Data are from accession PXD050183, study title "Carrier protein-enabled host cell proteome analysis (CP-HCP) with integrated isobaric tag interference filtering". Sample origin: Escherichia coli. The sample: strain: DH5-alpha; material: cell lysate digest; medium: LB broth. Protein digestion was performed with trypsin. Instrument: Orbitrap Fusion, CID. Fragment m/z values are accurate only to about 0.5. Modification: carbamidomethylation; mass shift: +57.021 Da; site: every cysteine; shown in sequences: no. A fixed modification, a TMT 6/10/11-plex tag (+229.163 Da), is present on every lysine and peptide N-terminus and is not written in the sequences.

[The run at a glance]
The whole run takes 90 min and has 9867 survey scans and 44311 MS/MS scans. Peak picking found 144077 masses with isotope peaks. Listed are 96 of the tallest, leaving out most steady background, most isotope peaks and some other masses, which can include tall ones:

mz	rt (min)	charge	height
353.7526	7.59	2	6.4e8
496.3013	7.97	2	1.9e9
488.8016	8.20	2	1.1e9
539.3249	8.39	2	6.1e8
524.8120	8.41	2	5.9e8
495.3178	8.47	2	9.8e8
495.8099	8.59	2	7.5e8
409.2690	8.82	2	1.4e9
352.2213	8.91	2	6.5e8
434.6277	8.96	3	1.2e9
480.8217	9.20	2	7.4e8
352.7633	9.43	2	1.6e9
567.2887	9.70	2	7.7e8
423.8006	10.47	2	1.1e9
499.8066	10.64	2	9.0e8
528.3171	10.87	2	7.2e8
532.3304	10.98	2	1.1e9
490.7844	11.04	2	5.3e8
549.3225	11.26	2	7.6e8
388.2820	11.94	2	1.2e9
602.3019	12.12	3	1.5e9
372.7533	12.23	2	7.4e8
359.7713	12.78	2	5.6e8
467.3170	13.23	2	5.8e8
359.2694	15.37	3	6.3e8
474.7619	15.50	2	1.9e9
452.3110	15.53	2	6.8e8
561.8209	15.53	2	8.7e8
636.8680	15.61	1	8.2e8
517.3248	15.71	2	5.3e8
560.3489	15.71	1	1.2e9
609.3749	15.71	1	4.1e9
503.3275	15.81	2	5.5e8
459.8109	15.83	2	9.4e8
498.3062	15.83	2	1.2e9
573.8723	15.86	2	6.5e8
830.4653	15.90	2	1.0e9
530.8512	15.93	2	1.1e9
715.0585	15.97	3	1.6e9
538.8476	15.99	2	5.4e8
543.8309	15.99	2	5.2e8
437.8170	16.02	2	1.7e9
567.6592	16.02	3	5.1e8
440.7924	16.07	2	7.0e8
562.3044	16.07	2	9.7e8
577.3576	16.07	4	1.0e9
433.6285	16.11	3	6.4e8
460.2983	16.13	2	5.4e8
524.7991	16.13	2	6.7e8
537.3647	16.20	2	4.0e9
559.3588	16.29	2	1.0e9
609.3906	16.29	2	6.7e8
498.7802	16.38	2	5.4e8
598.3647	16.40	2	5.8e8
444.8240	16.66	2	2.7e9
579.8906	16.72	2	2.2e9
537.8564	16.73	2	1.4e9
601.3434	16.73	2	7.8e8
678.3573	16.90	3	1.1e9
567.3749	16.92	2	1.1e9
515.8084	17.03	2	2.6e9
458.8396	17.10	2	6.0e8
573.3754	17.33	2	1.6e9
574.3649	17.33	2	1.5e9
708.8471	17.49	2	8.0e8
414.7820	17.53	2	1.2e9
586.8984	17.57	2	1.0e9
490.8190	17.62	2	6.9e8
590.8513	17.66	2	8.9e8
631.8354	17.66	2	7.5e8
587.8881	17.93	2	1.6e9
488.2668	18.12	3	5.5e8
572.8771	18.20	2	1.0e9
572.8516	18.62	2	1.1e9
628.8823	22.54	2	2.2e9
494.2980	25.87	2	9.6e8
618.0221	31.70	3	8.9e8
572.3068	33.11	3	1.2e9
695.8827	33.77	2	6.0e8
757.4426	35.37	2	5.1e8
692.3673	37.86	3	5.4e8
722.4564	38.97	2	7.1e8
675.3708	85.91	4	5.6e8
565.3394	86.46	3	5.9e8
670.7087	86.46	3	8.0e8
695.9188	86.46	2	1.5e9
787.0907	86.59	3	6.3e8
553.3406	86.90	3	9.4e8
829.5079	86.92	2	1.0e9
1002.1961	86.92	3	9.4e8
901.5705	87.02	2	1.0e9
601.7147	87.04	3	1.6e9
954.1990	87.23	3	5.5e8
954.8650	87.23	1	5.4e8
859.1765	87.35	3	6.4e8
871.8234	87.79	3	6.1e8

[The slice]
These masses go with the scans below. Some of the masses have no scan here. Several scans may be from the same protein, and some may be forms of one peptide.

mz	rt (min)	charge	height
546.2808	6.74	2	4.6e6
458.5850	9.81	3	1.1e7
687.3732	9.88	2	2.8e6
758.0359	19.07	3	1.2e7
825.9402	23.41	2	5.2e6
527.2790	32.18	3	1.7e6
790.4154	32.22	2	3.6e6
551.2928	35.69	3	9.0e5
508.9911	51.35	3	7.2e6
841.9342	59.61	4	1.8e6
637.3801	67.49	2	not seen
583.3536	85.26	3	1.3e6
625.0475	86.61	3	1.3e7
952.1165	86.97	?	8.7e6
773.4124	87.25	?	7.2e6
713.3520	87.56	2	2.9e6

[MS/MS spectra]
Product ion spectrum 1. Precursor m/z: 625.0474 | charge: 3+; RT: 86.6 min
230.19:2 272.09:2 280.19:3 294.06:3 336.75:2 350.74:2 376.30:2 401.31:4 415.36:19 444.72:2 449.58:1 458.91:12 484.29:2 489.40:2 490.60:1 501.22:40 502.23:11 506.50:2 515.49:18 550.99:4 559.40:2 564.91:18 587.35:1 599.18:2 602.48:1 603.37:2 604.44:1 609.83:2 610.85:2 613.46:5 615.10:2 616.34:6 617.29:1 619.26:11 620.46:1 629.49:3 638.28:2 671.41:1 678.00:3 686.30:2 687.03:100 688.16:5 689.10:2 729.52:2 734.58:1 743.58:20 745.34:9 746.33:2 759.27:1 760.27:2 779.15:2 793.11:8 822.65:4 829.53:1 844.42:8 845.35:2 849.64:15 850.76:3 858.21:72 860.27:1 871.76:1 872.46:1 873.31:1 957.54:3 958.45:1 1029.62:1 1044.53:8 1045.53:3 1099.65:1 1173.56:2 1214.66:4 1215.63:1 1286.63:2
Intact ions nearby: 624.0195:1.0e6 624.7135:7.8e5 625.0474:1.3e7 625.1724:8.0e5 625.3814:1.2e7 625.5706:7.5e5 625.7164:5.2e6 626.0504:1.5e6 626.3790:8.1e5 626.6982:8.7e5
Match: SAKVWVLGDAGRR
Match probability: 0.98
Protein: D-fructokinase (Z3624, Q8X4G4)
Labelled peaks: y11++ or b10++ = 743.58; y9++ = 515.49; y10++ = 564.91; b12++ = 849.64; y4+ = 458.91; precursor-H2O+++ = 619.26; b3+ = 745.34; b4+ = 844.42; y4++ = 230.19; b3+ iso1 = 746.33; b4+ iso1 = 845.35

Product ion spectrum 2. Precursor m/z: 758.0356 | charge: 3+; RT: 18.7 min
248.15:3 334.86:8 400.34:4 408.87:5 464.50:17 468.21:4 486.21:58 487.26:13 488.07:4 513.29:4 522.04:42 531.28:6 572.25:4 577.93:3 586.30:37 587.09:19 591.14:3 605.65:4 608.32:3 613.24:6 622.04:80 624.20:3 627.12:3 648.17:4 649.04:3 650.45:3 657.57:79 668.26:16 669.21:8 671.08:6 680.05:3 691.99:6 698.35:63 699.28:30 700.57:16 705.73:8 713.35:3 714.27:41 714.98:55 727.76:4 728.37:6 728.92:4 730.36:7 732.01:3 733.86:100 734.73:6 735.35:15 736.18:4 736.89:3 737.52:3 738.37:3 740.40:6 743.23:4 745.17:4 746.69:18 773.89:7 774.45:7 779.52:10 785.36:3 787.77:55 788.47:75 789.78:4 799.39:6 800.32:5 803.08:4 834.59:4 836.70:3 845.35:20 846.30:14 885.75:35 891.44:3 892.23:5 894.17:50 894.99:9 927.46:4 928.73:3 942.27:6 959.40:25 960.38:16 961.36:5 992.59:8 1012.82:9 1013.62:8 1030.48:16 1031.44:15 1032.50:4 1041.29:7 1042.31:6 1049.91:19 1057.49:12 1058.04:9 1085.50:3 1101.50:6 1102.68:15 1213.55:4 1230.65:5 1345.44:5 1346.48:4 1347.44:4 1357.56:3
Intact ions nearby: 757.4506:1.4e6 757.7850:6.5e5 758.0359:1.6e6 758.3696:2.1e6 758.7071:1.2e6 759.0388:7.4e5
Match: TVTHMQDEAANFPDPVDR
Match probability: 0.99
Protein: RNA polymerase-binding transcription factor DksA (dksA, P0ABS3)
Labelled peaks: b9++ = 622.04; b10++ = 657.57; y6+ = 698.35; y4+ = 486.21; b12++ = 787.77; b14++ = 894.17; b7++ = 522.04; b11++ = 714.27; b8++ = 586.30; y6+ iso1 = 699.28; y8+ = 959.40; y7+ = 845.35; b17++ = 1049.91; b6++ = 464.50; y9+ = 1030.48; y8+ iso1 = 960.38; b4+ = 668.26; y4+ iso1 = 487.26; b4+ iso1 = 669.21; b4++ = 334.86; b3+ = 531.28; y10+ = 1101.50; b5+ = 799.39; y11+ = 1230.65; b6+ = 927.46; b3-H2O+ = 513.29; y4-H2O+ = 468.21

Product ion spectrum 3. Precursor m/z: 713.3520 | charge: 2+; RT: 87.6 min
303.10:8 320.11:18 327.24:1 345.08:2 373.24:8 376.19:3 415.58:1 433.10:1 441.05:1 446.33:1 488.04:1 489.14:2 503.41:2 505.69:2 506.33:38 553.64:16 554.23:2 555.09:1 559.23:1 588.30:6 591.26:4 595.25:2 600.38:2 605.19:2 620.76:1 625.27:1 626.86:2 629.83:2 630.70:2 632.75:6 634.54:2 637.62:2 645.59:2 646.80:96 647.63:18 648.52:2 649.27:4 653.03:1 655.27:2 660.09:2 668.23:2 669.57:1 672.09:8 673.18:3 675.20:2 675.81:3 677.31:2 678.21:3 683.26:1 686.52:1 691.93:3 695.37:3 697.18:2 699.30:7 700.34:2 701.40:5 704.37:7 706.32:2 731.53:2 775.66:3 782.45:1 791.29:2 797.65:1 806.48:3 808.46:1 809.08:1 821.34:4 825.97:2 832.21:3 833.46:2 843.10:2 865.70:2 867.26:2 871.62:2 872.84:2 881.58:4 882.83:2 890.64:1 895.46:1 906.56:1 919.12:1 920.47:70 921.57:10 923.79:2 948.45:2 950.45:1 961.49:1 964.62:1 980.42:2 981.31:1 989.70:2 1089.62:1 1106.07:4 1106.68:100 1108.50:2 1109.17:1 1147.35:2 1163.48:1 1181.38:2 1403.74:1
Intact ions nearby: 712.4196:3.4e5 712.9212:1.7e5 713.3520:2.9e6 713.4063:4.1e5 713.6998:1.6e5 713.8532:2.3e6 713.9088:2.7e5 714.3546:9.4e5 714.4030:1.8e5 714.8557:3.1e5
Match: SELFDVWWD
Match probability: 0.99
Protein: Uncharacterized protein YggL (yggL, P38521)
Labelled peaks: b7+ = 1106.68; b6+ = 920.47; y3+ = 506.33; y2+ = 320.11; b6+ iso1 = 921.57; precursor-H2O++ = 704.37; b5+ = 821.34; y4+ = 605.19; b4+ = 706.32

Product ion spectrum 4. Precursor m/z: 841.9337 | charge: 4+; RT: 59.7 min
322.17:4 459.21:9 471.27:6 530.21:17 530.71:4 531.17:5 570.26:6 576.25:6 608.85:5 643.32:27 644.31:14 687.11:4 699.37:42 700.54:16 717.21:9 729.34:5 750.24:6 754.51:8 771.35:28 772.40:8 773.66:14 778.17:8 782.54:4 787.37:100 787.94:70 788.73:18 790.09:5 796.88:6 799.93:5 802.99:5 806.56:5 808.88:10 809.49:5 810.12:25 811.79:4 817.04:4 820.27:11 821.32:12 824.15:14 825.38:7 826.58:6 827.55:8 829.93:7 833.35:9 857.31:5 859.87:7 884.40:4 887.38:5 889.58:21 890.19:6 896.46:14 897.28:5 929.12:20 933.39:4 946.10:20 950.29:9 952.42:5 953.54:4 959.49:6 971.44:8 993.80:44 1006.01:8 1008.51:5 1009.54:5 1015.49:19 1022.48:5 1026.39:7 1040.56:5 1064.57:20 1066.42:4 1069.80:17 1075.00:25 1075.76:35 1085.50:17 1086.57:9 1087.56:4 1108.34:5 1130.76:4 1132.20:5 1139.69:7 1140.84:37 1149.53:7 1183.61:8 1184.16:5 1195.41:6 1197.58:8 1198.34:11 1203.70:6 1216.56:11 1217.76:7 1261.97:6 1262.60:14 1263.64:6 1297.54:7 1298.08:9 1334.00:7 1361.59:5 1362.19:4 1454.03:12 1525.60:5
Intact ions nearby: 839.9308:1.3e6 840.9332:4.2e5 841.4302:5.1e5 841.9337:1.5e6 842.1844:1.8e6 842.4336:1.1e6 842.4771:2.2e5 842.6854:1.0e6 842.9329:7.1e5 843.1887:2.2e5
Match: IAGVEPYQEKPGEEYMNEAQLAHFR
Match probability: 0.99
Protein: RNA polymerase-binding transcription factor DksA (dksA, P0ABS3)
Labelled peaks: b10++ = 787.37; b14++ = 993.80; b5+ = 699.37; b16++ = 1140.84; y6+ = 771.35; y5+ = 643.32; y16++ or b15++ = 1075.00; y20+++ = 889.58; b13++ = 929.12; b23+++ = 1015.49; y4+ = 530.21; y9+ = 1085.50; b5+ iso1 = 700.54; y15++ = 896.46; b18++ = 1262.60; y5+ iso1 = 644.31; b22++ = 1454.03; y10+ or b9+ = 1216.56; y3+ = 459.21; y9+ iso1 = 1086.57; b19++ = 1298.08; y16+++ = 717.21; y6+ iso1 = 772.40; y8+ = 971.44; b17++ = 1197.58; y17++ = 1139.69; b4+ = 570.26; b3+ = 471.27; b7+ = 959.49; y18++ = 1203.70; y2+ = 322.17

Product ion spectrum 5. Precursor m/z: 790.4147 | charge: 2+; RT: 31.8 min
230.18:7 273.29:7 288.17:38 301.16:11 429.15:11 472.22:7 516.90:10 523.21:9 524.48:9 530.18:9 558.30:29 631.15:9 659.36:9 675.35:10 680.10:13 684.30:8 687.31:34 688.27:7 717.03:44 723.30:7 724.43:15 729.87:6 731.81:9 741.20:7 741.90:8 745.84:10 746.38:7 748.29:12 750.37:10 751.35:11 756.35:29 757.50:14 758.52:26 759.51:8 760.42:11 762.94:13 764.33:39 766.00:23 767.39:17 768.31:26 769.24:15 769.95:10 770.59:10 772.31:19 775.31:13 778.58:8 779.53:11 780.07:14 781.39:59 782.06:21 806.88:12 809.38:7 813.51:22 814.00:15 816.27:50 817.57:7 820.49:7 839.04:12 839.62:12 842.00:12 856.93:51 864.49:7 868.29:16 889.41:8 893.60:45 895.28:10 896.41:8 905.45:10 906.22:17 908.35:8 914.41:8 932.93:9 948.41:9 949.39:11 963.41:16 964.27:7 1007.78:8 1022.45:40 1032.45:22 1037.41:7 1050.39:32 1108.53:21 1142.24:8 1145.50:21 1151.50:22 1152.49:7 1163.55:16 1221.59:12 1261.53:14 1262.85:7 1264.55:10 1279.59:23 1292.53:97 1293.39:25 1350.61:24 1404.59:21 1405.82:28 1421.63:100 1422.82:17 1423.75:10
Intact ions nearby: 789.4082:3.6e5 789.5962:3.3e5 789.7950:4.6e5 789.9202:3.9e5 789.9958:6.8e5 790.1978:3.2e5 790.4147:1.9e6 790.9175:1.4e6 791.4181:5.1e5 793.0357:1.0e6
Match: AQEEEFSLELR
Match probability: 0.99
Protein: RNA polymerase-binding transcription factor DksA (dksA, P0ABS3)
Labelled peaks: b9+ = 1292.53; precursor-H2O++ = 781.39; b5+ = 816.27; y7+ = 893.60; y8+ = 1022.45; y6+ = 764.33; y2+ = 288.17; b4+ = 687.31; b7+ = 1050.39; b3+ = 558.30; b9+ iso1 = 1293.39; y10+ = 1279.59; y9+ = 1151.50; b7-H2O+ = 1032.45; b8-H2O+ = 1145.50; b8+ = 1163.55; b6+ = 963.41; y10-H2O+ = 1261.53; b2+ = 429.15; b1+ = 301.16; a9+ = 1264.55; a3+ or y4+ = 530.18; a4+ = 659.36; y9+ iso1 = 1152.49; a1+ = 273.29; b4+ iso1 = 688.27; b6+ iso1 = 964.27; y6-H2O+ = 746.38

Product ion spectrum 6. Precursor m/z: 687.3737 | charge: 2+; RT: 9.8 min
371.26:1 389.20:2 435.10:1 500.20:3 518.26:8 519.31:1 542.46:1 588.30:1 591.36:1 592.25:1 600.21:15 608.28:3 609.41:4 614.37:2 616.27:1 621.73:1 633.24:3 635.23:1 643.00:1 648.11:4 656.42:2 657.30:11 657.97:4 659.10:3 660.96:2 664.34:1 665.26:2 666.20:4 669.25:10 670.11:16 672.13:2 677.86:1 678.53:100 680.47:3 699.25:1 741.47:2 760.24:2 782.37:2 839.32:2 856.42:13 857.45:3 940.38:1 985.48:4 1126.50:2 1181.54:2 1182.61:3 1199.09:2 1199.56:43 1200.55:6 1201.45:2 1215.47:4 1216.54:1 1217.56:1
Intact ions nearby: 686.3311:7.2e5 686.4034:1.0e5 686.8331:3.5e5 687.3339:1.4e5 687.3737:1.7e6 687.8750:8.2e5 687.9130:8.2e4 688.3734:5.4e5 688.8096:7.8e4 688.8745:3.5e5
Match: NQLRDEVDR
Match probability: 0.98
Protein: RNA polymerase-binding transcription factor DksA (dksA, P0ABS3)
Labelled peaks: precursor-H2O++ = 678.53; b8+ = 1199.56; b8++ = 600.21; b5+ = 856.42; y4+ = 518.26; b8+ iso1 = 1200.55; b6+ = 985.48; y4-H2O+ = 500.20; b8-NH3+ = 1182.61; b5+ iso1 = 857.45; y5+ = 633.24; b4+ = 741.47; y3+ = 389.20; b8-H2O+ = 1181.54; y4+ iso1 = 519.31

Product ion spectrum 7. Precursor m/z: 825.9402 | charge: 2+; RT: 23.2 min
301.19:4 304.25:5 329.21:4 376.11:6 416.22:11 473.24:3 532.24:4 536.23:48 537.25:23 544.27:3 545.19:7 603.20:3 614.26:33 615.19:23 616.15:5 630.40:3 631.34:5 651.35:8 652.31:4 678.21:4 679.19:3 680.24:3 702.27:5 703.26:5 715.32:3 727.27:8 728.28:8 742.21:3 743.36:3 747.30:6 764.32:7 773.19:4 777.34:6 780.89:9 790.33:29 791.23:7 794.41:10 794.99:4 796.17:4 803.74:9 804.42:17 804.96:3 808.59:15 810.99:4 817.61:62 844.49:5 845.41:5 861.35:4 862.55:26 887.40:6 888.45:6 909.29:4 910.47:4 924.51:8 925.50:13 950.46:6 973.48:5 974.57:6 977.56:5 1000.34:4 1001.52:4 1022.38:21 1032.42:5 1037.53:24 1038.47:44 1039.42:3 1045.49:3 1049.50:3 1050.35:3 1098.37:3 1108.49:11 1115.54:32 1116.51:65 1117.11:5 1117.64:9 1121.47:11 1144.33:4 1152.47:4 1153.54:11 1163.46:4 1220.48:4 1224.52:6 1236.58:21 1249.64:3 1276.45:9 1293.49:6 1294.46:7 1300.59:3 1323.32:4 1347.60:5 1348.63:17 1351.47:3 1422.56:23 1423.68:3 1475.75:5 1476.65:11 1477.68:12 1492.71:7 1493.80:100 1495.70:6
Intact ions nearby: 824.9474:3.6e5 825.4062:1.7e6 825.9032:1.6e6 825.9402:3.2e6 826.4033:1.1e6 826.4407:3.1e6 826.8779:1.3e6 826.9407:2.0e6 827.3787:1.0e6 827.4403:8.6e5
Match: PTADLCIDCK
Match probability: 0.99
Protein: RNA polymerase-binding transcription factor DksA (dksA, P0ABS3)
Labelled peaks: y2+ = 536.23; b4+ = 614.26; b8+ = 1115.54; y6+ = 1037.53; y2+ iso1 = 537.25; y3+ = 651.35; b5+ = 727.27; y5+ = 924.51; y4+ = 764.32; y4-NH3+ = 747.30; y1+ = 376.11; b6+ = 887.40; y3+ iso1 = 652.31; y7+ = 1152.47

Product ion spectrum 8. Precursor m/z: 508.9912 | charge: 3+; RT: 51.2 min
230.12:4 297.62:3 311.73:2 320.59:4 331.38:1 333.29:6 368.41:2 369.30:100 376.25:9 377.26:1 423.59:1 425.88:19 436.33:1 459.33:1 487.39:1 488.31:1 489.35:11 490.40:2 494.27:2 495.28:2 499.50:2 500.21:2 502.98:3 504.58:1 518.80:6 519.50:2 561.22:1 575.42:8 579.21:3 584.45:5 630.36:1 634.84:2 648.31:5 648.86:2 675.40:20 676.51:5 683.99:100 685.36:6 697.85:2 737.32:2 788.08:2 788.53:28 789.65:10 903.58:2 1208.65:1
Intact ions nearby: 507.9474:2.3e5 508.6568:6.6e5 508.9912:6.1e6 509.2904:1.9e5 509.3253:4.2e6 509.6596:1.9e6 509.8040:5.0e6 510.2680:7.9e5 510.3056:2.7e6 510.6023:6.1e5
Match: SATGKM(+15.99)VK
Match probability: 0.50
Protein: Relaxosome protein TraY (traY, P06627), if the peptide is right
Labelled peaks: b3+ = 489.35; y1+ = 376.25; b7++ = 575.42; y5++ = 518.80; precursor-H2O+++ = 502.98; y3++ = 311.73; b3+ iso1 = 490.40; b5+ = 903.58; y1+ iso1 = 377.26

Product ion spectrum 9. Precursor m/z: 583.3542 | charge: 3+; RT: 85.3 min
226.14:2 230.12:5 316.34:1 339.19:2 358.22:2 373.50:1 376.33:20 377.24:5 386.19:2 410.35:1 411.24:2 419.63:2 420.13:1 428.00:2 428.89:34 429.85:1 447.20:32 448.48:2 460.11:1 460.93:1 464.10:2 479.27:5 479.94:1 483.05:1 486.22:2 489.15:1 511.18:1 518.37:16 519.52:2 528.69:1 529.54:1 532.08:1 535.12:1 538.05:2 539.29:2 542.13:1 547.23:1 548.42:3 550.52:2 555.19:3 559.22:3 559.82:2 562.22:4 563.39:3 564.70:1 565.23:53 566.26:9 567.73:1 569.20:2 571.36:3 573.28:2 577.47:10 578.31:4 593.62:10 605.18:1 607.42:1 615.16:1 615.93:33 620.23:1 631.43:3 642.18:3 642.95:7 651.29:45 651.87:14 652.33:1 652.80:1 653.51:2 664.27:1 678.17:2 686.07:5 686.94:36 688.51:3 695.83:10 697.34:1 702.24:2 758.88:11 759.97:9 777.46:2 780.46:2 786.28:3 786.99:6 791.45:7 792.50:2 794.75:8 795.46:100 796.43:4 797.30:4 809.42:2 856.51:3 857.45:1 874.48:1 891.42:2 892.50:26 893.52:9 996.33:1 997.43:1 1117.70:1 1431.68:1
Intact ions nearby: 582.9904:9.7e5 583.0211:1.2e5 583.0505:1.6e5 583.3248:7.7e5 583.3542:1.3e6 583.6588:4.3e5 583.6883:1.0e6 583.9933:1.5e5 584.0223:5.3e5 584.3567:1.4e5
Match: FDISVTPQLAAK
Match probability: 0.99
Protein: 3-deoxy-D-manno-octulosonic acid transferase (waaA, P0AC77)
Labelled peaks: b10++ = 651.29; y6++ = 428.89; b9++ = 615.93; y2+ or b6++ = 447.20; b6+ = 892.50; y1+ = 376.33; y3+ = 518.37; b6+ iso1 = 893.52; b5+ = 791.45; y7++ = 479.27; y4+ = 631.43; b8++ = 559.22; y6+ = 856.51; b8-H2O++ = 550.52; y3+ iso1 = 519.52; b5+ iso1 = 792.50; y6+ iso1 = 857.45

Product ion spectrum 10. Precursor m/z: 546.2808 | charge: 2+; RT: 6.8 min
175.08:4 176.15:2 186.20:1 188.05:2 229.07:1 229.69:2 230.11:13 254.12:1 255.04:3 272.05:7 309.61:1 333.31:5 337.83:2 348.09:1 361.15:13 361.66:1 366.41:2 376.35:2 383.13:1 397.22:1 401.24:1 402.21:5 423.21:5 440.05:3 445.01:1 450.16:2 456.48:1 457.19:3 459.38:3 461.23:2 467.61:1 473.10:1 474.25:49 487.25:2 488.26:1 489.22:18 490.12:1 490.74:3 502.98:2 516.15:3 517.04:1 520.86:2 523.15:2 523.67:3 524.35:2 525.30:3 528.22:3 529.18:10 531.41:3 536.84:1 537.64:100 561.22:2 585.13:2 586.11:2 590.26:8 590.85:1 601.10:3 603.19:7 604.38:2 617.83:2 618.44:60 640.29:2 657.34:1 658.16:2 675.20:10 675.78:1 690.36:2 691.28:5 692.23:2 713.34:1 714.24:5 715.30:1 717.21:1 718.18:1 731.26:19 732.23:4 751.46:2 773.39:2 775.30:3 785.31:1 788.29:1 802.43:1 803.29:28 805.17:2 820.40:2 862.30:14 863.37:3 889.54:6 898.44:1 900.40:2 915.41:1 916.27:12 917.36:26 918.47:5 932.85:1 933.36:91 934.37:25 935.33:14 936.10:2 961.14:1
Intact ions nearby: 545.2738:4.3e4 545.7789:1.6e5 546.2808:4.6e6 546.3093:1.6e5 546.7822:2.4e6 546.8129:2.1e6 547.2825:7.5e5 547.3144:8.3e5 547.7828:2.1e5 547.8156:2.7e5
Match: MQEGQNR
Match probability: 0.99
Protein: RNA polymerase-binding transcription factor DksA (dksA, P0ABS3)
Labelled peaks: precursor-H2O++ = 537.64; b3+ = 618.44; y4+ = 474.25; b5+ = 803.29; b6+ = 917.36; y6+ = 731.26; b2+ = 489.22; b1+ = 361.15; b4+ = 675.20; a3+ = 590.26; y2-NH3+ = 272.05; y5+ = 603.19; y6-NH3+ = 714.24; b6+ iso1 = 918.47; y1+ = 175.08; y6+ iso1 = 732.23; a5+ = 775.30; y4-NH3+ = 457.19; y5+ iso1 = 604.38; b6-NH3+ = 900.40; b2+ iso1 = 490.12; y6-NH3+ iso1 = 715.30

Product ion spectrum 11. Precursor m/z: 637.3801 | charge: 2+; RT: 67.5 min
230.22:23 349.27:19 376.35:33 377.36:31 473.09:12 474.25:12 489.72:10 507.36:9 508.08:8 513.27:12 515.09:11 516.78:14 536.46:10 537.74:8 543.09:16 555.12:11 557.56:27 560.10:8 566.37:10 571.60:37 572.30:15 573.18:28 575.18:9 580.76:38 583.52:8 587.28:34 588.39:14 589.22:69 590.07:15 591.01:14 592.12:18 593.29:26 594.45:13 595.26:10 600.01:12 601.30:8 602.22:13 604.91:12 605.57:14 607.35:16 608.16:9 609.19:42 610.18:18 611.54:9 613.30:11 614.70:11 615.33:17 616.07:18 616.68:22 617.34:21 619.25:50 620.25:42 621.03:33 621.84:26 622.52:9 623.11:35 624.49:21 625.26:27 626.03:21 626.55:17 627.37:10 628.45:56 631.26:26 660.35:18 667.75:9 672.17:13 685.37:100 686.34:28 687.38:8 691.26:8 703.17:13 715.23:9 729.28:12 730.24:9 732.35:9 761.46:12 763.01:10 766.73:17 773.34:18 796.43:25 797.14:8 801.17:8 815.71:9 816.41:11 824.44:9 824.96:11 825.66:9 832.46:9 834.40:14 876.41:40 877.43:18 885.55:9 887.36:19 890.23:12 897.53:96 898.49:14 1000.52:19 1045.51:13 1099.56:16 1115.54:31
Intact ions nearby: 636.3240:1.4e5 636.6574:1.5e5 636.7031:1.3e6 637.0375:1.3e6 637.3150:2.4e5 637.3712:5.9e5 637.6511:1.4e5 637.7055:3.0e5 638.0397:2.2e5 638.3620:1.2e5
Match: FPDAINLVR
Match probability: 0.90
Protein: 3-deoxy-D-manno-octulosonic acid transferase (waaA, P0AC77)
Labelled peaks: y6+ = 685.37; y8+ = 897.53; b3+ = 589.22; precursor-H2O++ = 628.45; y6+ iso1 = 686.34; a1+ = 349.27; b6+ = 887.36; b7+ = 1000.52; b5+ = 773.34; b4+ = 660.35; b8+ = 1099.56; b3+ iso1 = 590.07; y8+ iso1 = 898.49

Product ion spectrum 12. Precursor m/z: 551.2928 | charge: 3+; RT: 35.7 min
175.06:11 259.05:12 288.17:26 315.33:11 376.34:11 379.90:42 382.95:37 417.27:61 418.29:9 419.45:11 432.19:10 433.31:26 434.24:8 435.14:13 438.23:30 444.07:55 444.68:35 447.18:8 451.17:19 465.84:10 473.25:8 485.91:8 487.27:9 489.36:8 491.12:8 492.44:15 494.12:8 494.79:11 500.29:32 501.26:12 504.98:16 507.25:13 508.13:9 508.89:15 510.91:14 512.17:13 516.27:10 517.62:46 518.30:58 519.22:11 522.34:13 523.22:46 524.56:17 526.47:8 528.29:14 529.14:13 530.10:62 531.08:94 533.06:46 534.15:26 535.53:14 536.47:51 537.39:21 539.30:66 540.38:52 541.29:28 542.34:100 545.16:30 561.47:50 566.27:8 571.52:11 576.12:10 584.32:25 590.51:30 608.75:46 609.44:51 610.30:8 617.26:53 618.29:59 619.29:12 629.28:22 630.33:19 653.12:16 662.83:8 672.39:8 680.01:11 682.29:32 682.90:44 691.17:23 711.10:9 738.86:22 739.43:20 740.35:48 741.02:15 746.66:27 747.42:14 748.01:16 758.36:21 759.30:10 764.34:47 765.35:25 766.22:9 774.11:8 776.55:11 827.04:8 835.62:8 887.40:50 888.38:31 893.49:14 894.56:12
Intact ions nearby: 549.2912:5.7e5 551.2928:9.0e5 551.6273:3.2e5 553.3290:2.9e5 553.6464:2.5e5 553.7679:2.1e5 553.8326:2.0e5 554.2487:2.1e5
Match: AAQEEEFSLELR selected as M+1
Match probability: 0.99
Protein: RNA polymerase-binding transcription factor DksA (dksA, P0ABS3)
Labelled peaks: y3+ = 417.27; b9++ = 618.29; b6++ = 444.07; y5+ = 617.26; b8++ = 561.47; b6+ = 887.40; b5-H2O+ = 740.35; y6+ = 764.34; b7++ = 517.62; b9-H2O++ = 608.75; y6++ = 382.95; b3+ = 500.29; b10++ = 682.29; b6+ iso1 = 888.38; precursor-H2O+++ = 545.16; y2+ = 288.17; y6+ iso1 = 765.35; b11++ = 738.86; b4+ = 629.28; b5+ = 758.36; y7+ = 893.49; b3+ iso1 = 501.26; y1+ = 175.06; b5+ iso1 = 759.30; y3+ iso1 = 418.29; y7++ = 447.18

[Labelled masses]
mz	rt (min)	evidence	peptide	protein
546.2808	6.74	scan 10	MQEGQNR	dksA
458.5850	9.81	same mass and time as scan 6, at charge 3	NQLRDEVDR	dksA
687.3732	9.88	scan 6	NQLRDEVDR	dksA
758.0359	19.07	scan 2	TVTHMQDEAANFPDPVDR	dksA
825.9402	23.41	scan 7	PTADLCIDCK	dksA
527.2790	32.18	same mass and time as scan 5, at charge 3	AQEEEFSLELR	dksA
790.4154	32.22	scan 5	AQEEEFSLELR	dksA
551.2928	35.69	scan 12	AAQEEEFSLELR selected as M+1	dksA
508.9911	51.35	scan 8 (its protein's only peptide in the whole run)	SATGKM(+15.99)VK (only a guess)	traY, if the peptide is right (rests on one peptide)
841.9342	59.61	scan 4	IAGVEPYQEKPGEEYMNEAQLAHFR	dksA
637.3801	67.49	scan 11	FPDAINLVR	waaA
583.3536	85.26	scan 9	FDISVTPQLAAK	waaA
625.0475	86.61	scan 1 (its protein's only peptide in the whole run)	SAKVWVLGDAGRR	D-fructokinase (Q8X4G4) (rests on one peptide)
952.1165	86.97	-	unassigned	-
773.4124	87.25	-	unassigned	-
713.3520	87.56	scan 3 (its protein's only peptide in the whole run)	SELFDVWWD	yggL (rests on one peptide)

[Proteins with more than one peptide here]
- Scans 2, 4, 5, 6, 7, 10 and 12: 7 peptides of RNA polymerase-binding transcription factor DksA (dksA, P0ABS3). These scans cover residues 1-7, 17-41, 49-87 and 130-139 of its 151 residues.
- Scans 9 and 11: 2 peptides of 3-deoxy-D-manno-octulosonic acid transferase (waaA, P0AC77). These scans cover residues 209-220 and 274-282 of its 425 residues.